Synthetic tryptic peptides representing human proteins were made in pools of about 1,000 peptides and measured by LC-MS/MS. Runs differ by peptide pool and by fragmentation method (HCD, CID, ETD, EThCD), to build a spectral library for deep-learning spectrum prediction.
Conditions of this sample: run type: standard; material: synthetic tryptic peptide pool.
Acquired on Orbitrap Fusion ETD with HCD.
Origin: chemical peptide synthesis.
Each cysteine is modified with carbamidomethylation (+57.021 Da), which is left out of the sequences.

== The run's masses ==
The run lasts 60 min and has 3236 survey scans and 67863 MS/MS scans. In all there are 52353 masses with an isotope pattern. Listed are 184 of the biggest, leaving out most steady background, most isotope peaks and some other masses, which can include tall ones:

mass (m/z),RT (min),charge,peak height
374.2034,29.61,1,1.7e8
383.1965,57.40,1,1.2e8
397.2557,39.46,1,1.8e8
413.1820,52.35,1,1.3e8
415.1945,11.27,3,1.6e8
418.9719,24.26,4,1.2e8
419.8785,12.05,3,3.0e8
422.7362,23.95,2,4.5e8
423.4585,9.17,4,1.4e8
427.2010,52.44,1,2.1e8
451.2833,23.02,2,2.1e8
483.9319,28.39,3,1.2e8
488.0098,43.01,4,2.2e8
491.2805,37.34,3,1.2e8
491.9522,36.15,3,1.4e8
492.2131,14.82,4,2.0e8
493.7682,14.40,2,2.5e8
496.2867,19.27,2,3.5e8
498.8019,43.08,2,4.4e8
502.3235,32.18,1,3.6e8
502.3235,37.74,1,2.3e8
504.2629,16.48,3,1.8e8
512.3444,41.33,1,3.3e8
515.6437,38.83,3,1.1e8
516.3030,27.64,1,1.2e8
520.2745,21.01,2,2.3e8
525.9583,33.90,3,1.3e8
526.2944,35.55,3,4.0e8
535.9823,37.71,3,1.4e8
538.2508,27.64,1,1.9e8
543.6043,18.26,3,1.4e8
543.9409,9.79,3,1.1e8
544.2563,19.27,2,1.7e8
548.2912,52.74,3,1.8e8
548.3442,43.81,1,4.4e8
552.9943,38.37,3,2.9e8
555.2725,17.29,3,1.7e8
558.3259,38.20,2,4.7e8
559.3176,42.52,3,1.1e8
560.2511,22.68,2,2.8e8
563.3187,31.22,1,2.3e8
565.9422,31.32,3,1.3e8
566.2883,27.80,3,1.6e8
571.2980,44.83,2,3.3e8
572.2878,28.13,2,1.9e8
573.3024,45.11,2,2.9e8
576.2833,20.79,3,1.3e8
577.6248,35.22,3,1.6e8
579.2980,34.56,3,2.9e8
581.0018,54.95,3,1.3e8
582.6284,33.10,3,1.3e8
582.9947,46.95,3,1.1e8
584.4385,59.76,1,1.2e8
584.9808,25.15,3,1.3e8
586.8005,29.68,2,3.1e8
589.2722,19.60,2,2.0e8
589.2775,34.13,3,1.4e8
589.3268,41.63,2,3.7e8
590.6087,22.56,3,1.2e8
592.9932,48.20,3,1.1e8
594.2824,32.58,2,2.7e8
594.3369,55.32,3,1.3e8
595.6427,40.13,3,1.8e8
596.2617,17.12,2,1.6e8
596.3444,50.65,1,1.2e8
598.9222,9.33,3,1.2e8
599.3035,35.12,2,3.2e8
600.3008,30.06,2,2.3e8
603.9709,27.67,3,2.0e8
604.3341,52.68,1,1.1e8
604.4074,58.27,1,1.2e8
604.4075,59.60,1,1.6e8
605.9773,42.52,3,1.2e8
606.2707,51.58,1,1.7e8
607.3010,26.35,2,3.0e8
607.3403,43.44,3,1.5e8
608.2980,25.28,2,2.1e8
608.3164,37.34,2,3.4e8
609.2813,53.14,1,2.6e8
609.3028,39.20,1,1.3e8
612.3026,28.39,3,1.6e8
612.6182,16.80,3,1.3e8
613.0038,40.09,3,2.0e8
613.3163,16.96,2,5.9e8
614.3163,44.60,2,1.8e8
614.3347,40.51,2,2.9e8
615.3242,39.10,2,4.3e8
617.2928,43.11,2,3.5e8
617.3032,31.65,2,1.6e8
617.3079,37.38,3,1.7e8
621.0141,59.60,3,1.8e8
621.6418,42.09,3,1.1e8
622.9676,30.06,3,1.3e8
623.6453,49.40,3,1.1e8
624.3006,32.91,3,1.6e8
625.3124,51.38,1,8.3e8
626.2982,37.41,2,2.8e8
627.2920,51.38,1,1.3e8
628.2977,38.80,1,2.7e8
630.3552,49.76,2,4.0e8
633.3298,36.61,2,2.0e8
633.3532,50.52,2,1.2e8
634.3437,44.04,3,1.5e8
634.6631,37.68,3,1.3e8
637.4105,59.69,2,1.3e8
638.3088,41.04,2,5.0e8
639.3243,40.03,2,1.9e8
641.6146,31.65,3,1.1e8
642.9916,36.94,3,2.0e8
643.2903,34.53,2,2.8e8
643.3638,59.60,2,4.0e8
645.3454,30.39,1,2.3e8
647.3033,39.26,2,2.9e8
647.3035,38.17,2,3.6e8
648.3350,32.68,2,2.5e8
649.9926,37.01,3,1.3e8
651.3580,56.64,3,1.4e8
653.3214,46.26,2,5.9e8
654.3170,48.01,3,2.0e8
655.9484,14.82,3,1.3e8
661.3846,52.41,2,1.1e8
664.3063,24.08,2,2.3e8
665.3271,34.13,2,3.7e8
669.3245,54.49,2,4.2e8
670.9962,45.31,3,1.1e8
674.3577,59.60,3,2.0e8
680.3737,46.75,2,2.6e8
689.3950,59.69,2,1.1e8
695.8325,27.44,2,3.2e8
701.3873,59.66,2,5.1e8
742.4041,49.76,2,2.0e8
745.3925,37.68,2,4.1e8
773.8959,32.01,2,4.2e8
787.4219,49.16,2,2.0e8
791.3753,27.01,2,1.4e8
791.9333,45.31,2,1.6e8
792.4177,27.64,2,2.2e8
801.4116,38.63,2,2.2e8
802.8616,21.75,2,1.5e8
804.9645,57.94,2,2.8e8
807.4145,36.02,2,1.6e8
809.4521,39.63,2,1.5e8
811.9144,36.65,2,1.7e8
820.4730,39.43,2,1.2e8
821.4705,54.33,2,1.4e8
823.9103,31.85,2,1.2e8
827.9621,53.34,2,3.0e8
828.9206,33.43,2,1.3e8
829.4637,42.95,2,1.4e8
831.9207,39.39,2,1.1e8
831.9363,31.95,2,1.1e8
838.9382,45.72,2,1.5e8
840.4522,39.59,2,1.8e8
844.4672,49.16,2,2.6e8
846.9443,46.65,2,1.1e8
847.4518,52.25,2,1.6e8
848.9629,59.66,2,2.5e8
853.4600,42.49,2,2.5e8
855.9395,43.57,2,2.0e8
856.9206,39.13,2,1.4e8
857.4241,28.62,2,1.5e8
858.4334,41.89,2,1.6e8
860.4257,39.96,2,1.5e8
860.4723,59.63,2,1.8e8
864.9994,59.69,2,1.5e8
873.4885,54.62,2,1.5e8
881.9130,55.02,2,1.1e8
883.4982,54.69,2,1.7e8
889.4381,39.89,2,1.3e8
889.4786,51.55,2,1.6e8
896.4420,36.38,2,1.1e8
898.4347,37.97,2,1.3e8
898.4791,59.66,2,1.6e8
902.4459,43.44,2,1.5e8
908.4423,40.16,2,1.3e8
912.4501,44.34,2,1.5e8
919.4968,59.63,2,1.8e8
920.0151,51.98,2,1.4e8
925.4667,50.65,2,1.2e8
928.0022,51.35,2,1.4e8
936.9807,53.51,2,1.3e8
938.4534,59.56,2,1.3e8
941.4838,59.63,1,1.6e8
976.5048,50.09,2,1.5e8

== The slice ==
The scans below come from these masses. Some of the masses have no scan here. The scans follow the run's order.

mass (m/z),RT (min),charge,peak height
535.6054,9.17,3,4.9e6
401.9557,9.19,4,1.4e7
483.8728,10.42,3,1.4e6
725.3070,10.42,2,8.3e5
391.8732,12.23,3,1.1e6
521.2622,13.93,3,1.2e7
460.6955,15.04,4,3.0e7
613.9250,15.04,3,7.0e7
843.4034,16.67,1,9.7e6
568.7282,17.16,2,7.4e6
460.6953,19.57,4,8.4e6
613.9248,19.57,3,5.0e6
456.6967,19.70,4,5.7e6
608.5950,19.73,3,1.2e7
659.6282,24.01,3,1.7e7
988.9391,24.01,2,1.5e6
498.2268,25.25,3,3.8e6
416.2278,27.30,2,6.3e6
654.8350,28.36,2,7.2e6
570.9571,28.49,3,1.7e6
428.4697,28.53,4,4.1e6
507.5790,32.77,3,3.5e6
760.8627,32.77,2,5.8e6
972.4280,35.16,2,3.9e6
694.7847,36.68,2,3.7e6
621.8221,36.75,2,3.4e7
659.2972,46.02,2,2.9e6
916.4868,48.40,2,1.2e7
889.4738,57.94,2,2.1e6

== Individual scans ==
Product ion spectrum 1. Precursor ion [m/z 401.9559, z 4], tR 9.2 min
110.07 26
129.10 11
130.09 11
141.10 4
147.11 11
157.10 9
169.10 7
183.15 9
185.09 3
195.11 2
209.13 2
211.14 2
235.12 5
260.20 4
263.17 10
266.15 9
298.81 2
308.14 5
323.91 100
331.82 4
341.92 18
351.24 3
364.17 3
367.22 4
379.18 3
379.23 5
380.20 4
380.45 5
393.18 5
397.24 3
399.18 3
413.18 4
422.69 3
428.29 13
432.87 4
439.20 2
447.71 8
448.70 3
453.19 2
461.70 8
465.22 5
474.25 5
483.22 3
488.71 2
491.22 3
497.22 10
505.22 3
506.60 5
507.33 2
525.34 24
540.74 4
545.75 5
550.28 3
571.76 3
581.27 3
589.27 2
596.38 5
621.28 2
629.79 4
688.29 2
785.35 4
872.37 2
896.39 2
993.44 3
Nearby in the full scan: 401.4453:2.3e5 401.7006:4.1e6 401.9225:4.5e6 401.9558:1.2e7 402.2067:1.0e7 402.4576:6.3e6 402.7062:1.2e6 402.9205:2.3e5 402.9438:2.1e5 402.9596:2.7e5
Candidate sequences:
- SPANNHNHHAPPAIK, 99%
Fragment matches:
110.07: imm H
129.10: y1-H2O
130.09: y1-NH3
147.11: y1
157.10: a2
185.09: b2
260.20: y2
263.17: y5(2+)
266.15: int. APP
367.22: y7(2+)
379.23: int. PPAI
380.20: y14(4+)
380.45: y14(4+) iso1
393.18: b11(3+)
428.29: y4
474.25: y13(3+)
505.22: b9(2+)
506.60: y14(3+)
525.34: y5
540.74: b10(2+)
589.27: b11(2+)
596.38: y6
872.37: b8

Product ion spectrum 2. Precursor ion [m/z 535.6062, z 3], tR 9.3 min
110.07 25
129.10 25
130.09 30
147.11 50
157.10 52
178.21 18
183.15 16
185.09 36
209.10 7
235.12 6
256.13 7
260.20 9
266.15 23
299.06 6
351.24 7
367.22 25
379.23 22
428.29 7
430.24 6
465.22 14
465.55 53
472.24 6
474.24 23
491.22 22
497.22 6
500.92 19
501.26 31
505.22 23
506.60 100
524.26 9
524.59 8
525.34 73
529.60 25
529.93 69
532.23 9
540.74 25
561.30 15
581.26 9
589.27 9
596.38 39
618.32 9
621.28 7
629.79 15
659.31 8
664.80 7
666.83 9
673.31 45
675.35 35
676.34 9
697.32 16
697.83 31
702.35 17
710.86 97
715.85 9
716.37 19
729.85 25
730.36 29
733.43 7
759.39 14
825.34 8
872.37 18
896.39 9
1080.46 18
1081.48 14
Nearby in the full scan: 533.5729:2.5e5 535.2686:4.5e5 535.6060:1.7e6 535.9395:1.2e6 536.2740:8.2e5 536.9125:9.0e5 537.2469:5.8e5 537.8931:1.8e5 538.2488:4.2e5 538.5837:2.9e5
Same neutral mass as scan 1, at another charge and at about the same time. The peaks in common include that scan's y1, y2, y4, y5, y6, y7(2+), y13(3+) and y14(3+).
Candidate sequences:
- SPANNHNHHAPPAIK, 99%
Fragment matches:
110.07: imm H
129.10: y1-H2O
130.09: y1-NH3
147.11: y1
157.10: a2
185.09: b2
209.10: int. HA
256.13: b3
260.20: y2
266.15: int. APP
367.22: y7(2+)
379.23: int. PPAI
428.29: y4
474.24: y13(3+)
505.22: b9(2+)
506.60: y14(3+)
525.34: y5
529.60: precursor-H2O(3+)
529.93: precursor-NH3(3+)
532.23: b10-NH3(2+)
540.74: b10(2+)
561.30: y10(2+)
589.27: b11(2+)
596.38: y6
618.32: y11(2+)
621.28: b6
664.80: b13-NH3(2+)
666.83: y12-NH3(2+)
673.31: b13(2+)
675.35: y12(2+)
702.35: y13-NH3(2+)
710.86: y13(2+)
729.85: b14(2+)
730.36: b14(2+) iso1
733.43: y7
759.39: y14(2+)
872.37: b8
1080.46: b10
1081.48: b10 iso1

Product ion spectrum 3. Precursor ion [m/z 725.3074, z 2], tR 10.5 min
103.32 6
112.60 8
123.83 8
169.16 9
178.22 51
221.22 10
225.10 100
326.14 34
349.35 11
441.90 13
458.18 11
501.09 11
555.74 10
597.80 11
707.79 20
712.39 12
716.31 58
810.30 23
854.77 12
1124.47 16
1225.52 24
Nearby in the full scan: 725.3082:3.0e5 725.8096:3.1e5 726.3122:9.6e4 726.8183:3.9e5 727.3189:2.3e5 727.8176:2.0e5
Candidate sequences:
- SHTGEKPYECNQ, 90%
Fragment matches:
225.10: b2
326.14: b3
716.31: precursor-H2O(2+)
810.30: y6
1124.47: y9
1225.52: y10

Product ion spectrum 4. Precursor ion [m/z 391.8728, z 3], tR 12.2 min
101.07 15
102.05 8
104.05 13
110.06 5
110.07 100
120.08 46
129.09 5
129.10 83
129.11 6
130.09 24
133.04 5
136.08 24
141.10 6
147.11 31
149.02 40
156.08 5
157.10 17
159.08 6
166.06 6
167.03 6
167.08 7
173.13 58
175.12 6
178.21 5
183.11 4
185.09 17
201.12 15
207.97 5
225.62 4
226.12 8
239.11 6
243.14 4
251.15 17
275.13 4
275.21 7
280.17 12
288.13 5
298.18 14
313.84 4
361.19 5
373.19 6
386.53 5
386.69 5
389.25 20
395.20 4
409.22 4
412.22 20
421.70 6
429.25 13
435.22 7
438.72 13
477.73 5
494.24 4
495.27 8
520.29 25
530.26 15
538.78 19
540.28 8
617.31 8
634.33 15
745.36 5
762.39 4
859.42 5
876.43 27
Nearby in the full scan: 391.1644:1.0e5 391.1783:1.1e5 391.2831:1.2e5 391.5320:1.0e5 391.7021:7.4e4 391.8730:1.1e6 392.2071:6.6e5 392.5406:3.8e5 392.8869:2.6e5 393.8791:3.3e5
Candidate sequences:
- PSLNQNMNKK, 99%
Fragment matches:
101.07: imm Q
104.05: imm M
129.10: y1-H2O
130.09: y1-NH3
147.11: y1
157.10: a2
167.08: b2-H2O
185.09: b2
275.21: y2
280.17: b3-H2O
298.18: b3
373.19: y6-NH3(2+)
389.25: y3
395.20: b4-NH3
412.22: b4
438.72: y7(2+)
495.27: y8(2+)
520.29: y4
530.26: y9-NH3(2+)
538.78: y9(2+)
540.28: b5
617.31: y5-NH3
634.33: y5
745.36: y6-NH3
762.39: y6
859.42: y7-NH3
876.43: y7

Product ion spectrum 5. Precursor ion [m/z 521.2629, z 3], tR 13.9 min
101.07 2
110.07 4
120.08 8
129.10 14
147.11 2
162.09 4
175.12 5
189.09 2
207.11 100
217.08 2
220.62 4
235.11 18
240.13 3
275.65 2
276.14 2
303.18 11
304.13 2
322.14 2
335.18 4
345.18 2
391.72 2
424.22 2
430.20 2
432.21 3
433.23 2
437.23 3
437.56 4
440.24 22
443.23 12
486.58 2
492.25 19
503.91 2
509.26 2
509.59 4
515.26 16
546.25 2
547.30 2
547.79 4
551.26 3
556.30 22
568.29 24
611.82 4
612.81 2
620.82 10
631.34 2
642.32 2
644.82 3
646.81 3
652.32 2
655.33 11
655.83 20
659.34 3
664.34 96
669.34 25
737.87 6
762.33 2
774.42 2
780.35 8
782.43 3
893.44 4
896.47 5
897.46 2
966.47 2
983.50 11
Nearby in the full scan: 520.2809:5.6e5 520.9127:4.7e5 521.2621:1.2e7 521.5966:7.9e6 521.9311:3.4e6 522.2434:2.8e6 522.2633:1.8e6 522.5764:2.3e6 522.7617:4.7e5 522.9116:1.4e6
Candidate sequences:
- SFSEKSNLTQHQR, 99%
Fragment matches:
101.07: imm Q
110.07: imm H
120.08: imm F
175.12: y1
189.09: int. SE-CO
207.11: a2
217.08: int. SE
220.62: y3(2+)
235.11: b2
276.14: y4-NH3(2+)
303.18: y2
304.13: b3-H2O
322.14: b3
335.18: y5(2+)
345.18: int. SEK
391.72: y6(2+)
432.21: int. SEKS
440.24: y3
443.23: y11(3+)
492.25: y8(2+)
515.26: precursor-H2O(3+)
547.30: y9-H2O(2+)
547.79: y9-NH3(2+)
551.26: y4-NH3
556.30: y9(2+)
568.29: y4
611.82: y10-H2O(2+)
620.82: y10(2+)
652.32: y5-NH3
655.33: y11-H2O(2+)
655.83: y11-NH3(2+)
664.34: y11(2+)
669.34: y5
737.87: y12(2+)
780.35: b7
782.43: y6
893.44: b8
896.47: y7
897.46: y7 iso1
966.47: y8-NH3
983.50: y8

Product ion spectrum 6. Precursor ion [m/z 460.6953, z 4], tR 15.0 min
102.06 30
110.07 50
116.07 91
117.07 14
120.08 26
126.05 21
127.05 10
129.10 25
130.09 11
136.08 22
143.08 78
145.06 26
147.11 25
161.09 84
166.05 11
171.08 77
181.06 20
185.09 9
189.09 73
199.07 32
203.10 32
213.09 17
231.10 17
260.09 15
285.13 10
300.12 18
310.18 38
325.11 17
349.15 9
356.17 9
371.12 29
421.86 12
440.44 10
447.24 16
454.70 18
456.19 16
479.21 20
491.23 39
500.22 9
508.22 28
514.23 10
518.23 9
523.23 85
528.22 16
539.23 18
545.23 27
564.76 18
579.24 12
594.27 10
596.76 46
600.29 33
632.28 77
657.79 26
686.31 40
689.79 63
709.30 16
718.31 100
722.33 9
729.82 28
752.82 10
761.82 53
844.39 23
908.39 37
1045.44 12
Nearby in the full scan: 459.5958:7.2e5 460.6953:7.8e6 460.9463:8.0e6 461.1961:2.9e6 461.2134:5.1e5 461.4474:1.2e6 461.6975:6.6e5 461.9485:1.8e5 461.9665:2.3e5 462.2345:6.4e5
Candidate sequences:
- STESGDAFHGEQM[+15.9949]HYK, 99%
Fragment matches:
102.06: imm E
110.07: imm H
117.07: int. SG-CO
120.08: imm F
127.05: int. SG-H2O
129.10: y1-H2O
130.09: y1-NH3
136.08: imm Y
145.06: int. SG
147.11: y1
161.09: a2
171.08: b2-H2O
189.09: b2
203.10: int. TE-CO
213.09: int. TE-H2O
231.10: int. TE
260.09: int. SGD
285.13: int. FH
300.12: b3-H2O
310.18: y2
349.15: y8(3+)
356.17: int. AFH
421.86: y10(3+)
447.24: y3
454.70: y7(2+)
456.19: precursor-H2O(4+)
479.21: y12(3+)
491.23: y8-CH4SO(2+)
508.22: y13(3+)
514.23: y8-H2O(2+)
523.23: y8(2+)
564.76: y9-CH4SO(2+)
594.27: y4
596.76: y9(2+)
600.29: y10-CH4SO(2+)
632.28: y10(2+)
657.79: y11-CH4SO(2+)
686.31: y12-CH4SO(2+)
689.79: y11(2+)
709.30: y12-H2O(2+)
718.31: y12(2+)
722.33: y5
729.82: y13-CH4SO(2+)
752.82: y13-H2O(2+)
761.82: y13(2+)
844.39: y7-CH4SO
908.39: y7
1045.44: y8

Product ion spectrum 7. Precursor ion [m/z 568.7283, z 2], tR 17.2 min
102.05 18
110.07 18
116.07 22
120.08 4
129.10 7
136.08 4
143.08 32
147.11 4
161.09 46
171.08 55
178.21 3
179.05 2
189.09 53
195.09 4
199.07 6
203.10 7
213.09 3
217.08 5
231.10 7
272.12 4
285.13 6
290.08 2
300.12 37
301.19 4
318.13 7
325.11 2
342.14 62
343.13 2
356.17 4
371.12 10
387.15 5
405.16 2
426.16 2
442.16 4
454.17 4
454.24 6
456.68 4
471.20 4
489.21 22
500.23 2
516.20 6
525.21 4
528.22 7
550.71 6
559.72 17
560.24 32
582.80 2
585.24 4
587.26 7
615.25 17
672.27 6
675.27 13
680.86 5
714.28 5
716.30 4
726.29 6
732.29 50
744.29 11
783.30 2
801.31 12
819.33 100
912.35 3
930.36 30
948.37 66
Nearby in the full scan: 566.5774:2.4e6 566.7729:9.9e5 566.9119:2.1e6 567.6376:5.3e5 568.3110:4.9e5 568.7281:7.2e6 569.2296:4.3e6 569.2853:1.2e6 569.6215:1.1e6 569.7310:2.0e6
Candidate sequences:
- STESGDAFHGE, 99%
Fragment matches:
102.05: imm E
110.07: imm H
120.08: imm F
161.09: a2
171.08: b2-H2O
189.09: b2
195.09: int. HG
199.07: int. ES-H2O
203.10: int. TE-CO
213.09: int. TE-H2O
217.08: int. ES
231.10: int. TE
285.13: int. FH
300.12: b3-H2O
318.13: b3
342.14: y3
356.17: int. AFH
387.15: b4-H2O
405.16: b4
471.20: y4-H2O
489.21: y4
516.20: y10-H2O(2+)
525.21: y10(2+)
559.72: precursor-H2O(2+)
560.24: y5
675.27: y6
714.28: y7-H2O
732.29: y7
801.31: y8-H2O
819.33: y8
930.36: y9-H2O
948.37: y9

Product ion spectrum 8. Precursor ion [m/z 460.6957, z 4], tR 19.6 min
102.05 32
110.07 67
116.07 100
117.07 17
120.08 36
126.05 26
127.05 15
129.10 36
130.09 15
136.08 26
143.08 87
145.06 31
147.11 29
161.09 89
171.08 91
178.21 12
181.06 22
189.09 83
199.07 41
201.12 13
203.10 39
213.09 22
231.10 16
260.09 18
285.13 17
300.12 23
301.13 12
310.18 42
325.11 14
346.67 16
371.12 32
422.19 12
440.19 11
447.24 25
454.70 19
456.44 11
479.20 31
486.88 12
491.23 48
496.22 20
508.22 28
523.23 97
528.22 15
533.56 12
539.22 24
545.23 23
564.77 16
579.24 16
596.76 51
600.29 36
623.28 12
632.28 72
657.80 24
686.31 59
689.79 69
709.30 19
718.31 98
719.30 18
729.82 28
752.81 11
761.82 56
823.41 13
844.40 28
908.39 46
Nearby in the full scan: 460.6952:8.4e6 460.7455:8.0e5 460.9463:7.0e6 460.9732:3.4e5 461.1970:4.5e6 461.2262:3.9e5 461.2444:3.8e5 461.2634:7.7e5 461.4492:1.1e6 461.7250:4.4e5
Same precursor as scan 6, but 5 min later. Recurring here: that scan's y8(2+), y9(2+), y10(2+), y11(2+), y12(2+), y12(3+), y13(2+) and y13(3+).
Candidate sequences:
- STESGDAFHGEQM[+15.9949]HYK, 99%
Fragment matches:
102.05: imm E
110.07: imm H
117.07: int. SG-CO
120.08: imm F
127.05: int. SG-H2O
129.10: y1-H2O
130.09: y1-NH3
136.08: imm Y
145.06: int. SG
147.11: y1
161.09: a2
171.08: b2-H2O
189.09: b2
203.10: int. TE-CO
213.09: int. TE-H2O
231.10: int. TE
260.09: int. SGD
285.13: int. FH
300.12: b3-H2O
301.13: int. HY
310.18: y2
447.24: y3
454.70: y7(2+)
479.20: y12(3+)
491.23: y8-CH4SO(2+)
508.22: y13(3+)
523.23: y8(2+)
564.77: y9-CH4SO(2+)
596.76: y9(2+)
600.29: y10-CH4SO(2+)
623.28: y10-H2O(2+)
632.28: y10(2+)
657.80: y11-CH4SO(2+)
686.31: y12-CH4SO(2+)
689.79: y11(2+)
709.30: y12-H2O(2+)
718.31: y12(2+)
729.82: y13-CH4SO(2+)
752.81: y13-H2O(2+)
761.82: y13(2+)
844.40: y7-CH4SO
908.39: y7

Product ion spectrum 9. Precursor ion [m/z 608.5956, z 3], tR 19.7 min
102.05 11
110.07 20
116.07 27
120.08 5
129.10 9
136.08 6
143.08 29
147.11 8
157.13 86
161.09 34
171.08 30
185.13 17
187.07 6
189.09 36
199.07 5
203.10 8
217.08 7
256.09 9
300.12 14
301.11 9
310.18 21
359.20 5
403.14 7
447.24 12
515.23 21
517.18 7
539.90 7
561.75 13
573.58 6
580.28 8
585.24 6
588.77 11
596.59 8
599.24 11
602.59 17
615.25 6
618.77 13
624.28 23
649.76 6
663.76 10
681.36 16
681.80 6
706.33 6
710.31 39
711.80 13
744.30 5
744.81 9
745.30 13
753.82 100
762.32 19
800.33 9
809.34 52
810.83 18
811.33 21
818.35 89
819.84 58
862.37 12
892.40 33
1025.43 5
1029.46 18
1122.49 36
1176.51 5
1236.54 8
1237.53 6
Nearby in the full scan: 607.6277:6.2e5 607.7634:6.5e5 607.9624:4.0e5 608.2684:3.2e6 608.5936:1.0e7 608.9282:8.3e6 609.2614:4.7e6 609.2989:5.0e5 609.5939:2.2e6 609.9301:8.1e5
Relative to scan 6, this peptide measures about 15.99 Da lighter. The peaks in common include that scan's b2, y1, y2 and y3. Moved by the same mass, divided by the ion's charge: scan 6's y5 to 706.33, y7 to 892.40, y8 to 1029.46, y8(2+) to 515.23, y9(2+) to 588.77.
Candidate sequences:
- STESGDAFHGEQMHYK, 99%
Fragment matches:
102.05: imm E
110.07: imm H
120.08: imm F
129.10: y1-H2O
136.08: imm Y
147.11: y1
161.09: a2
171.08: b2-H2O
187.07: int. DA
189.09: b2
199.07: int. ES-H2O
217.08: int. ES
300.12: b3-H2O
310.18: y2
447.24: y3
515.23: y8(2+)
588.77: y9(2+)
602.59: precursor-H2O(3+)
624.28: y10(2+)
681.80: y11(2+)
706.33: y5
710.31: y12(2+)
744.81: y13-H2O(2+)
753.82: y13(2+)
809.34: y14-H2O(2+)
818.35: y14(2+)
892.40: y7
1029.46: y8

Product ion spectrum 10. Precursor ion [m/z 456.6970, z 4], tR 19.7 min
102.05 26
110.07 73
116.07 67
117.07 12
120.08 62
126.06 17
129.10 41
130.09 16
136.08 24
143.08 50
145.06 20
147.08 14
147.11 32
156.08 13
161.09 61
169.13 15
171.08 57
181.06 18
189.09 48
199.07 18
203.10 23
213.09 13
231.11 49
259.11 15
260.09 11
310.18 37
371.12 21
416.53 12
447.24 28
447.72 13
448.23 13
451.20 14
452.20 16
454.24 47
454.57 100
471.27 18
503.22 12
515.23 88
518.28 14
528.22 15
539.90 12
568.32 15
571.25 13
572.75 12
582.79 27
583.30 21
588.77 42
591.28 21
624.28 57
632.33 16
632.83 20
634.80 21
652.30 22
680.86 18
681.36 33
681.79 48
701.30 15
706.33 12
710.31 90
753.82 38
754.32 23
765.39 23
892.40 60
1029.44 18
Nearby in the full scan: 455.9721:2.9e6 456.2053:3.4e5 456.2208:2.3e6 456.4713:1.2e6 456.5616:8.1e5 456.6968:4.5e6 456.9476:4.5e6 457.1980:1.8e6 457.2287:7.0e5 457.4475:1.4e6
The same neutral mass as scan 9, in a different charge state and at about the same time. The peaks in common include scan 9's y3, y5, y7, y8(2+), y9(2+), y10(2+), y12(2+) and y13(2+).
Candidate sequences:
- STESGDAFHGEQMHYK, 99%
Fragment matches:
102.05: imm E
110.07: imm H
117.07: int. SG-CO
120.08: imm F
129.10: y1-H2O
130.09: y1-NH3
136.08: imm Y
145.06: int. SG
147.08: y2-NH3(2+)
147.11: y1
161.09: a2
171.08: b2-H2O
189.09: b2
260.09: int. SGD
310.18: y2
416.53: y10(3+)
447.24: y3
515.23: y8(2+)
588.77: y9(2+)
624.28: y10(2+)
701.30: y12-H2O(2+)
706.33: y5
710.31: y12(2+)
753.82: y13(2+)
754.32: y13(2+) iso1
892.40: y7

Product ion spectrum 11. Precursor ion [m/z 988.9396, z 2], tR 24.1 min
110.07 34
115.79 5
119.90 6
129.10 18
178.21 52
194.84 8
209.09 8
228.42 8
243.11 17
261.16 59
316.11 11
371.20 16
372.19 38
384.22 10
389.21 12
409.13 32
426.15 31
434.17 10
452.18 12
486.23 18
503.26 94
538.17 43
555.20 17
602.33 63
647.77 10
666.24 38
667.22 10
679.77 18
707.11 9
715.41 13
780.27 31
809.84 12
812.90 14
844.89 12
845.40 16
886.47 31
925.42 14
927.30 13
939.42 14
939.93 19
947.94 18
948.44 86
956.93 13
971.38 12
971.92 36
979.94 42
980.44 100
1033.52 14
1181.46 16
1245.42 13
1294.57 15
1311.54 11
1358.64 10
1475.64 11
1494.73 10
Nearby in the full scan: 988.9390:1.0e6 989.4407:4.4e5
Candidate sequences:
- QCHEQNM[+15.9949]FGNIVNQNK, 99%
Fragment matches:
110.07: imm H
129.10: y1-H2O
243.11: int. QN
261.16: y2
371.20: y3-H2O
372.19: y3-NH3
384.22: int. GNIV
389.21: y3
409.13: b3-NH3
426.15: b3
486.23: y4-NH3
503.26: y4
538.17: b4-NH3
555.20: b4
602.33: y5
666.24: b5-NH3
679.77: b11-NH3(2+)
715.41: y6
780.27: b6-NH3
812.90: y14-CH4SO(2+)
844.89: y14(2+)
845.40: y14(2+) iso1
886.47: y8
927.30: b7-NH3
956.93: precursor-CH4SO(2+)
979.94: precursor-H2O(2+)
980.44: precursor-NH3(2+)
1245.42: b10-NH3
1311.54: b11-CH4SO

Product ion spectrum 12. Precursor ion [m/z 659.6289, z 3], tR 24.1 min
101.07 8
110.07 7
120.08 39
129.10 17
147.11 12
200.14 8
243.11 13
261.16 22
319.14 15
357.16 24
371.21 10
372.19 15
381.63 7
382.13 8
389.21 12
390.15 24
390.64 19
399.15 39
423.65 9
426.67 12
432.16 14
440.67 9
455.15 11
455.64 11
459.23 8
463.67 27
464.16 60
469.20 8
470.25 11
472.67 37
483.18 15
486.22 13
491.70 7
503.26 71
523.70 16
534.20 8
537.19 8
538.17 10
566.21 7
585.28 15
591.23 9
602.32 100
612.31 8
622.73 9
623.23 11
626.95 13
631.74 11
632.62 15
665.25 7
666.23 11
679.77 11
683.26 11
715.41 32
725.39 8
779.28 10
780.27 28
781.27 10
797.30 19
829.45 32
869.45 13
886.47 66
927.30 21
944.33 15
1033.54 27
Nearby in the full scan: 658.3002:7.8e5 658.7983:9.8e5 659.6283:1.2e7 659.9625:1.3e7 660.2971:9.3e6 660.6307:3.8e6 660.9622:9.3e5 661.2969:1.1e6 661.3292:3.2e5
Same neutral mass as scan 11, at another charge and at about the same time. The peaks in common include scan 11's y2, y3, y4, y5, y6 and y8.
Candidate sequences:
- QCHEQNM[+15.9949]FGNIVNQNK, 99%
Fragment matches:
101.07: a1
110.07: imm H
120.08: imm F
129.10: y1-H2O
147.11: y1
243.11: int. QN
261.16: y2
319.14: int. FGN
371.21: y3-H2O
372.19: y3-NH3
389.21: y3
390.15: b6-H2O(2+)
390.64: b6-NH3(2+)
399.15: b6(2+)
463.67: b7-H2O(2+)
464.16: b7-NH3(2+)
472.67: b7(2+)
486.22: y4-NH3
503.26: y4
538.17: b4-NH3
566.21: b9-NH3(2+)
602.32: y5
622.73: b10-H2O(2+)
623.23: b10-NH3(2+)
631.74: b10(2+)
665.25: b5-H2O
666.23: b5-NH3
679.77: b11-NH3(2+)
683.26: b5
715.41: y6
779.28: b6-H2O
780.27: b6-NH3
781.27: b6-NH3 iso1
797.30: b6
829.45: y7
869.45: y8-NH3
886.47: y8
927.30: b7-NH3
944.33: b7
1033.54: y9

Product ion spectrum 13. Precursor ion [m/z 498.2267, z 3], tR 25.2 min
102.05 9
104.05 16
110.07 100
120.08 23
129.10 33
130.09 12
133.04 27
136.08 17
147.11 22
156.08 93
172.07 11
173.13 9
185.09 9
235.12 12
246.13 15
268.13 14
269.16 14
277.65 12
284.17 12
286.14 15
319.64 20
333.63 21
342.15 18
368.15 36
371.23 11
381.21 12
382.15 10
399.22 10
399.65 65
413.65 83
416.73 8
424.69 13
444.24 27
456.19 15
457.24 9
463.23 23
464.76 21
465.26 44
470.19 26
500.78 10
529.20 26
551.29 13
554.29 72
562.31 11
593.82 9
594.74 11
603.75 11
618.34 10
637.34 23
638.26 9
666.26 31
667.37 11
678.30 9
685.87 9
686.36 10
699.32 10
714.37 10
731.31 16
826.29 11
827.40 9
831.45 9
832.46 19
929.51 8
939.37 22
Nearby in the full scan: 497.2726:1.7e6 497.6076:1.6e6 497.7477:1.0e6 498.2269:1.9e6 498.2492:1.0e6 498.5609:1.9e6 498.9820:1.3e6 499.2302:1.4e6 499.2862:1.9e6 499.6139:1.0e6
Candidate sequences:
- HFDEHCLPSTIH, 99%
Fragment matches:
102.05: imm E
110.07: imm H
120.08: imm F
133.04: imm C(cam)
156.08: y1
185.09: int. PS
268.13: int. PST-H2O
269.16: y2
277.65: y5(2+)
286.14: int. PST
333.63: b5(2+)
382.15: b3-H2O
399.22: int. LPST
413.65: b6(2+)
457.24: y4
470.19: b7(2+)
529.20: b4
554.29: y5
603.75: b10-H2O(2+)
638.26: a5
666.26: b5
667.37: y6
678.30: y11(2+)
826.29: b6
827.40: y7
939.37: b7

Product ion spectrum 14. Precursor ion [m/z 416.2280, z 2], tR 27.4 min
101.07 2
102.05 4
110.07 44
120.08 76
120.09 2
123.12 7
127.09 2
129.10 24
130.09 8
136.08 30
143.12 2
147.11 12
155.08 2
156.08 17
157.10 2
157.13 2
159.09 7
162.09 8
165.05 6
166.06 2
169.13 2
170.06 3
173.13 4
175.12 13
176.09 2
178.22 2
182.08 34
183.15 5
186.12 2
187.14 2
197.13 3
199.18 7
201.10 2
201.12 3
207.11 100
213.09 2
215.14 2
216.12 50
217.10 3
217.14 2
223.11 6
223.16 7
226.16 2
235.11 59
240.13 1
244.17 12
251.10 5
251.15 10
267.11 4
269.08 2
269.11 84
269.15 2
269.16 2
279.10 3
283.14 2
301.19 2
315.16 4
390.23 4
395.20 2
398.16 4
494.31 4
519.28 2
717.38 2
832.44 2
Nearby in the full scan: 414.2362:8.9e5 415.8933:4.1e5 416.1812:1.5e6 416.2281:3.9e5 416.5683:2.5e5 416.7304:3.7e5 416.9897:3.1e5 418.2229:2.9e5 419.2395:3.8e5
Candidate sequences: no reliable match

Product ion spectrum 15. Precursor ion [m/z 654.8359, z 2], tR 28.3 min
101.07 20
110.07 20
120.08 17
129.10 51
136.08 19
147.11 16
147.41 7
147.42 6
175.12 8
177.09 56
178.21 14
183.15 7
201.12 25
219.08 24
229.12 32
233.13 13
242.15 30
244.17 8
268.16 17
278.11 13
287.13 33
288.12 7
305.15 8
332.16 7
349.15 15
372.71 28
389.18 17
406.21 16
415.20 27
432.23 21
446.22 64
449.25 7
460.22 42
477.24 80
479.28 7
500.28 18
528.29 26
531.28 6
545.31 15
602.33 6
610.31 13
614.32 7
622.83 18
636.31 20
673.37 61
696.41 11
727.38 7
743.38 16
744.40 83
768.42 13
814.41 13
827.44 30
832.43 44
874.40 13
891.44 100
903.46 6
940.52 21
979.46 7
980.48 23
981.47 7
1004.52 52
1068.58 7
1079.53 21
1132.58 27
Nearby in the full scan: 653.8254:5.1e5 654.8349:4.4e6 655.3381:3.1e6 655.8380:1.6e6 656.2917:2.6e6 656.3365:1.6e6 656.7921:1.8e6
Candidate sequences:
- KNYAPVAM[+15.9949]LQSA, 99%
Fragment matches:
101.07: imm Q
136.08: imm Y
177.09: y2
219.08: int. AM[+15.9949]
242.15: int. LQ
268.16: int. APV
278.11: int. NY
287.13: y3-H2O
288.12: y3-NH3
305.15: y3
332.16: int. YAP
349.15: int. NYA
372.71: b7(2+)
389.18: b3-NH3
406.21: b3
415.20: int. PVAM[+15.9949]
446.22: b8(2+)
449.25: a4
460.22: b4-NH3
477.24: b4
528.29: int. PVAM[+15.9949]L
610.31: b11(2+)
622.83: precursor-CH4SO(2+)
636.31: y6
673.37: b6
727.38: b7-NH3
744.40: b7
768.42: y8-CH4SO
814.41: y8-H2O
827.44: b8-CH4SO
832.43: y8
891.44: b8
903.46: y9
940.52: b9-CH4SO
1004.52: b9
1068.58: b10-CH4SO
1132.58: b10

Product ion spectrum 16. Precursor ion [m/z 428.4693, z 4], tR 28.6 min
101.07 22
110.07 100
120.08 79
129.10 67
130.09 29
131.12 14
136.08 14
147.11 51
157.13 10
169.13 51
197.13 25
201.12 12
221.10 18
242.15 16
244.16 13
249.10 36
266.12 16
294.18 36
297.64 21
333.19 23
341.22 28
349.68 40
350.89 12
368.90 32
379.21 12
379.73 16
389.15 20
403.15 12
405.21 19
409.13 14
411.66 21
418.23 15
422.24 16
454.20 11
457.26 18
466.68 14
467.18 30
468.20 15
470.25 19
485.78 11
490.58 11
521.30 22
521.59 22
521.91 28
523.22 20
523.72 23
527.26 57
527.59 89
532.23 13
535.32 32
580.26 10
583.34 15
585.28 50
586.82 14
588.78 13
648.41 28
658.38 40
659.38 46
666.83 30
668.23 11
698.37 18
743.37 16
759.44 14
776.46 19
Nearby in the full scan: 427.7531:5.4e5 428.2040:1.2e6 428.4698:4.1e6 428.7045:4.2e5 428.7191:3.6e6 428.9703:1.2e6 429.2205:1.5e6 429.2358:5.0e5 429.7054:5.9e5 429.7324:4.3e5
Candidate sequences:
- LQHCMAGHQLLQFK, 99%
Fragment matches:
101.07: imm Q
110.07: imm H
120.08: imm F
129.10: y1-H2O
130.09: y1-NH3
147.11: y1
242.15: b2
266.12: int. AGH
294.18: y2
379.21: b3
405.21: y3-NH3
422.24: y3
457.26: y7(2+)
468.20: b8(2+)
485.78: y8(2+)
490.58: y12(3+)
521.30: y9(2+)
523.22: b9-H2O(2+)
523.72: b9-NH3(2+)
532.23: b9(2+)
535.32: y4
580.26: b10-NH3(2+)
586.82: y10(2+)
588.78: b10(2+)
648.41: y5
666.83: y11(2+)
759.44: y6-NH3
776.46: y6

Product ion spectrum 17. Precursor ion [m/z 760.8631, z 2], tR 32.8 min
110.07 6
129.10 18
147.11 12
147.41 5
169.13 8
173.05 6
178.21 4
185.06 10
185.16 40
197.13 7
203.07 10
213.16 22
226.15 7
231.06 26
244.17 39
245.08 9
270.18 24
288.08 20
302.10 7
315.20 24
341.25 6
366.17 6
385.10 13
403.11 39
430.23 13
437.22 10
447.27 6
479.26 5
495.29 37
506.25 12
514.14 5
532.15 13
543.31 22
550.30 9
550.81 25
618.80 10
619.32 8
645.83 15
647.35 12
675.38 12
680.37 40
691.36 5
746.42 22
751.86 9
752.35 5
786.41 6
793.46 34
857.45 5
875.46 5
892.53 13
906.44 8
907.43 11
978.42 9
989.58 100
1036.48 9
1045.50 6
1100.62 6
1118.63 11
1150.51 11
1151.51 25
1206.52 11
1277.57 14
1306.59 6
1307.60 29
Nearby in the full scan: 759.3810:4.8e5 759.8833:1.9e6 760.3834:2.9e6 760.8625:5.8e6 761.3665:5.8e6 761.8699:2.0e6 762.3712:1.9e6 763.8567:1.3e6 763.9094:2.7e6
Candidate sequences:
- DDGDEPVLHLDAPK, 99%
Fragment matches:
110.07: imm H
129.10: y1-H2O
147.11: y1
169.13: int. PV-CO
173.05: int. DG
185.16: int. VL-CO
197.13: int. PV
203.07: a2
213.16: int. VL
226.15: y2-H2O
231.06: b2
244.17: y2
245.08: int. DE
288.08: b3
302.10: int. GDE
315.20: y3
366.17: int. HLD
385.10: b4-H2O
403.11: b4
430.23: y4
437.22: int. HLDA
447.27: int. PVLH
479.26: int. LHLD
495.29: y9(2+)
514.14: b5-H2O
532.15: b5
543.31: y5
550.81: y10-H2O(2+)
645.83: y12(2+)
675.38: int. PVLHLD
680.37: y6
751.86: precursor-H2O(2+)
752.35: precursor-NH3(2+)
793.46: y7
892.53: y8
978.42: b9
989.58: y9
1100.62: y10-H2O
1206.52: b11
1277.57: b12

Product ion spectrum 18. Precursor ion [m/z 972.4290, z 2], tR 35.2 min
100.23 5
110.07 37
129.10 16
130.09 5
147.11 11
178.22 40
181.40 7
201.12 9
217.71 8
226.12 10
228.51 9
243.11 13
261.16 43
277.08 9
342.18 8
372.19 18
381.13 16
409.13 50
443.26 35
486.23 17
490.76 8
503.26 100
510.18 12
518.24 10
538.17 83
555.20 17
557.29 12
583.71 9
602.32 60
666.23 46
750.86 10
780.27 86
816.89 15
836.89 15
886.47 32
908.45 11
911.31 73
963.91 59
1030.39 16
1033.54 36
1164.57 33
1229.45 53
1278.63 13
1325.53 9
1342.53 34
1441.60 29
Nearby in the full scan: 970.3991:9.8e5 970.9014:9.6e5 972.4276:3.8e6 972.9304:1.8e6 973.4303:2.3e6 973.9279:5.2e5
Compared with scan 11, the neutral mass is about 33.02 Da lighter. Shared peaks include that scan's y2, y4, y5 and y8.
Candidate sequences:
- [-17.0265]-QCHEQNMFGNIVNQNK, 99%
Fragment matches:
110.07: imm H
129.10: y1-H2O
130.09: y1-NH3
147.11: y1
243.11: int. QN
261.16: y2
372.19: y3-NH3
381.13: a3
409.13: b3
486.23: y4-NH3
503.26: y4
510.18: a4
538.17: b4
555.20: int. CHEQ
602.32: y5
666.23: b5
780.27: b6
836.89: y14(2+)
886.47: y8
911.31: b7
963.91: precursor-NH3(2+)
1033.54: y9
1164.57: y10
1229.45: b10
1278.63: y11
1342.53: b11
1441.60: b12

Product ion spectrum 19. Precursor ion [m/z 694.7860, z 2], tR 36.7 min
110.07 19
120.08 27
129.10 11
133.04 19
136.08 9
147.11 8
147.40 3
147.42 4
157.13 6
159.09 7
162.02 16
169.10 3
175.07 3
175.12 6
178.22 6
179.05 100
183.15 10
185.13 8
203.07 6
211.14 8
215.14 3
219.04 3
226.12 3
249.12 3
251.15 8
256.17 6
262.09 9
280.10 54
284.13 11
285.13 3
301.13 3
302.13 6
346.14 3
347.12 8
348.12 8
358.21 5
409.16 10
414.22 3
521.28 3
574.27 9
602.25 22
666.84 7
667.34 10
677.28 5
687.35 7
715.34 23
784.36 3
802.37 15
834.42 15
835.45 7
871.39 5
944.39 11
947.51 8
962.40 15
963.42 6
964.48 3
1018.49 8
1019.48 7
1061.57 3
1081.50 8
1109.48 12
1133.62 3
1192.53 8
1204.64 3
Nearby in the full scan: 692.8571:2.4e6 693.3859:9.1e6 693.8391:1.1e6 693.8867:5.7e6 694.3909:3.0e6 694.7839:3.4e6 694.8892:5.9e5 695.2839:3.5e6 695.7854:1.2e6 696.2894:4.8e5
Candidate sequences:
- DSVYHLSCFTC, 99%
Fragment matches:
110.07: imm H
120.08: imm F
133.04: imm C(cam)
136.08: imm Y
175.07: a2
179.05: y1
203.07: b2
249.12: int. FT
251.15: int. HL
262.09: y2-H2O
280.10: y2
284.13: b3-H2O
285.13: b3-H2O iso1
301.13: int. YH
302.13: b3
409.16: y3-H2O
414.22: int. YHL
574.27: a5
602.25: b5
687.35: a6
715.34: b6
784.36: b7-H2O
802.37: b7
944.39: b8-H2O
962.40: b8

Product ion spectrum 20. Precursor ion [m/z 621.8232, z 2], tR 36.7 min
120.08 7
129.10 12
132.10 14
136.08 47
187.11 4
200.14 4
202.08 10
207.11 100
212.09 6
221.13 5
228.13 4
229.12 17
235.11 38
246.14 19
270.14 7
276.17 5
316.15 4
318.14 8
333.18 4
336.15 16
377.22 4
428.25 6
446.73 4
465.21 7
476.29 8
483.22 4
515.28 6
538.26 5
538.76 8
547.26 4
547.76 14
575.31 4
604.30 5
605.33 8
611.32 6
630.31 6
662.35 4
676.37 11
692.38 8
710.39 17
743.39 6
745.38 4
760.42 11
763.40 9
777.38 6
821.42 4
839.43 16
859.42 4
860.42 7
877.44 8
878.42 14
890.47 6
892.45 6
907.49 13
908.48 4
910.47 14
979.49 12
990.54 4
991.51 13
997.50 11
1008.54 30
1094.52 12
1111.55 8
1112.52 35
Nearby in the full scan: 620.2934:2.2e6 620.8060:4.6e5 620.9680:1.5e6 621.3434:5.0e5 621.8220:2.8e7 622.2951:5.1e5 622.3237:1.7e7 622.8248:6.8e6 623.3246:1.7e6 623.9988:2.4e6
Candidate sequences:
- AYTFKVEASNL, 99%
Fragment matches:
120.08: imm F
132.10: y1
136.08: imm Y
202.08: int. SN
207.11: a2
228.13: y2-H2O
229.12: y2-NH3
235.11: b2
246.14: y2
276.17: int. FK
316.15: y3-NH3
318.14: b3-H2O
333.18: y3
336.15: b3
377.22: int. TFK
428.25: int. KVEA
446.73: b8-H2O(2+)
465.21: b4-H2O
476.29: int. TFKV
483.22: b4
547.26: b10-H2O(2+)
547.76: b10-NH3(2+)
611.32: b5
692.38: b6-H2O
710.39: b6
743.39: y7-NH3
760.42: y7
821.42: b7-H2O
839.43: b7
890.47: y8-NH3
892.45: b8-H2O
907.49: y8
908.48: y8 iso1
910.47: b8
979.49: b9-H2O
991.51: y9-NH3
997.50: b9
1008.54: y9
1094.52: b10-NH3
1111.55: b10

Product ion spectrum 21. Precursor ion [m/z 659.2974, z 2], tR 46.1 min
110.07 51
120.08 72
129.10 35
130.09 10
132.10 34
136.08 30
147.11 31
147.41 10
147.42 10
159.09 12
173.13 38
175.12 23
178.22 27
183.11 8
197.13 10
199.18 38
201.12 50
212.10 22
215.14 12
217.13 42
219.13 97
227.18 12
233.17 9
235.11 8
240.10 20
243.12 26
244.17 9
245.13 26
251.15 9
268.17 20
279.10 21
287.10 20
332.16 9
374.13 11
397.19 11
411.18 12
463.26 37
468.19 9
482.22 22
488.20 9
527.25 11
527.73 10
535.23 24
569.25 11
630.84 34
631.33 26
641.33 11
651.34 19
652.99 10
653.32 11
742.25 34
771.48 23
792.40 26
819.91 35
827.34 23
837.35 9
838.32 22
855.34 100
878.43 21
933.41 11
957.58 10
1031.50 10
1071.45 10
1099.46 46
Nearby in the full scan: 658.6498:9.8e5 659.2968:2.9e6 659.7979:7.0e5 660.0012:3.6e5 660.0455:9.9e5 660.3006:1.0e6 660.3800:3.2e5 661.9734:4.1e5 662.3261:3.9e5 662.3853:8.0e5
Candidate sequences:
- DGNSACHLPFSL, 99%
Fragment matches:
110.07: imm H
120.08: imm F
132.10: y1
201.12: y2-H2O
219.13: y2
287.10: b3
332.16: int. PFS
374.13: b4
411.18: int. CHL
463.26: y4
468.19: b9-NH3(2+)
482.22: int. ACHL
742.25: b7
827.34: a8
838.32: b8-NH3
855.34: b8
1031.50: y9
1071.45: a10
1099.46: b10

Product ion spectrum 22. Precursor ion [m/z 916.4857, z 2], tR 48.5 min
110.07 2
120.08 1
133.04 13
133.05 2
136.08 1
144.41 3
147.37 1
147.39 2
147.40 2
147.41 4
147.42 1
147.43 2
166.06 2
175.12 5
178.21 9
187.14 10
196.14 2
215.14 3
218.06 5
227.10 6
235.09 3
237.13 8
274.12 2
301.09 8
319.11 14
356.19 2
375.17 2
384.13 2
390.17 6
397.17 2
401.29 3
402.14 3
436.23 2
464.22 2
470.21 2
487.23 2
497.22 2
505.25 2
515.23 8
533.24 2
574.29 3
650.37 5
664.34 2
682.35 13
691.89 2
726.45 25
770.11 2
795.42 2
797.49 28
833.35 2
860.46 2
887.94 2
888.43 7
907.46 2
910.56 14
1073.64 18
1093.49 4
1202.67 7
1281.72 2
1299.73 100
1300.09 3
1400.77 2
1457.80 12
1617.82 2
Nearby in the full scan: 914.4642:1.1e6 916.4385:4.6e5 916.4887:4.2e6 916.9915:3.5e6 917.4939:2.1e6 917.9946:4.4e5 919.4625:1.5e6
Candidate sequences:
- TLCGTPEYIAPEVLLR, 99%
Fragment matches:
133.04: imm C(cam)
136.08: imm Y
175.12: y1
187.14: a2
215.14: b2
218.06: int. CG
227.10: int. PE
274.12: int. LC
301.09: int. CGT-H2O
319.11: int. CGT
375.17: b3
390.17: int. PEY
401.29: y3
505.25: a5
515.23: b5-H2O
533.24: b5
574.29: int. PEYIA
650.37: y11(2+)
691.89: y12-H2O(2+)
726.45: y6
797.49: y7
910.56: y8
1073.64: y9
1202.67: y10
1281.72: y11-H2O
1299.73: y11
1400.77: y12
1457.80: y13
1617.82: y14

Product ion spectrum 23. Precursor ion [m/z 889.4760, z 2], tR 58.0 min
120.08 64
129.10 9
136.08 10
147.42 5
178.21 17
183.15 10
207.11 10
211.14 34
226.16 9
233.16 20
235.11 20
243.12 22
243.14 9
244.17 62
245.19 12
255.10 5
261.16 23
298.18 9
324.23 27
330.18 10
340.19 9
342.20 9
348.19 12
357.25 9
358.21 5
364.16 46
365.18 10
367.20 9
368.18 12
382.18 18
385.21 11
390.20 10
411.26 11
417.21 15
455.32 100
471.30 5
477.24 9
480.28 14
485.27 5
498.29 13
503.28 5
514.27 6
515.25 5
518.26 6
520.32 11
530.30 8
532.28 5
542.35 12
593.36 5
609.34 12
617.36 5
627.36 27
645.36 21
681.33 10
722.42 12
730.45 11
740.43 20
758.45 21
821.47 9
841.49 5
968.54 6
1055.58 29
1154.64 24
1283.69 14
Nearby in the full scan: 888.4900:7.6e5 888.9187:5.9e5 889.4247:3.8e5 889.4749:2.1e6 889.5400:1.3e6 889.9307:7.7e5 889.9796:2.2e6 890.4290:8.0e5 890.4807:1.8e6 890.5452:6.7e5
Candidate sequences:
- FSFLEVSFTTVYIPK, 99%
Fragment matches:
120.08: imm F
129.10: y1-H2O
136.08: imm Y
207.11: a2
226.16: y2-H2O
235.11: b2
244.17: y2
330.18: int. SFL-H2O
342.20: int. LEV
348.19: int. SFL
357.25: y3
364.16: b3-H2O
382.18: b3
390.20: int. FLE
477.24: int. SFLE
503.28: y4-NH3
520.32: y4
821.47: y7
968.54: y8
1055.58: y9
1154.64: y10
1283.69: y11

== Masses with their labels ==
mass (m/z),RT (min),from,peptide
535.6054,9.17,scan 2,SPANNHNHHAPPAIK
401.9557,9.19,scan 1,SPANNHNHHAPPAIK
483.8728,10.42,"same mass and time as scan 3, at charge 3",SHTGEKPYECNQ
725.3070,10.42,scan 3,SHTGEKPYECNQ
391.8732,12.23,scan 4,PSLNQNMNKK
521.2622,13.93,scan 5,SFSEKSNLTQHQR
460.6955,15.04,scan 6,STESGDAFHGEQM[+15.9949]HYK
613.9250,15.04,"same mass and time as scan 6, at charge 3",STESGDAFHGEQM[+15.9949]HYK
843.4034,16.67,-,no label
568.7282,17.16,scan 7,STESGDAFHGE
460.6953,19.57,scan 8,STESGDAFHGEQM[+15.9949]HYK
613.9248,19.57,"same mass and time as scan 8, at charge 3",STESGDAFHGEQM[+15.9949]HYK
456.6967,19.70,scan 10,STESGDAFHGEQMHYK
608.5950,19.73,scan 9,STESGDAFHGEQMHYK
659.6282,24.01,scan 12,QCHEQNM[+15.9949]FGNIVNQNK
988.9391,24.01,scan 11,QCHEQNM[+15.9949]FGNIVNQNK
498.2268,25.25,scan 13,HFDEHCLPSTIH
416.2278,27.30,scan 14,no label
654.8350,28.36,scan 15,KNYAPVAM[+15.9949]LQSA
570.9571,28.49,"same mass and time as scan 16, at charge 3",LQHCMAGHQLLQFK
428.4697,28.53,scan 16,LQHCMAGHQLLQFK
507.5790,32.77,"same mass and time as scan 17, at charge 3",DDGDEPVLHLDAPK
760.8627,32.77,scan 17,DDGDEPVLHLDAPK
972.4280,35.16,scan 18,[-17.0265]-QCHEQNMFGNIVNQNK
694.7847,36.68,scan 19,DSVYHLSCFTC
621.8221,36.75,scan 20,AYTFKVEASNL
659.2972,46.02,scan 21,DGNSACHLPFSL
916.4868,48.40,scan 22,TLCGTPEYIAPEVLLR
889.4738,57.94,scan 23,FSFLEVSFTTVYIPK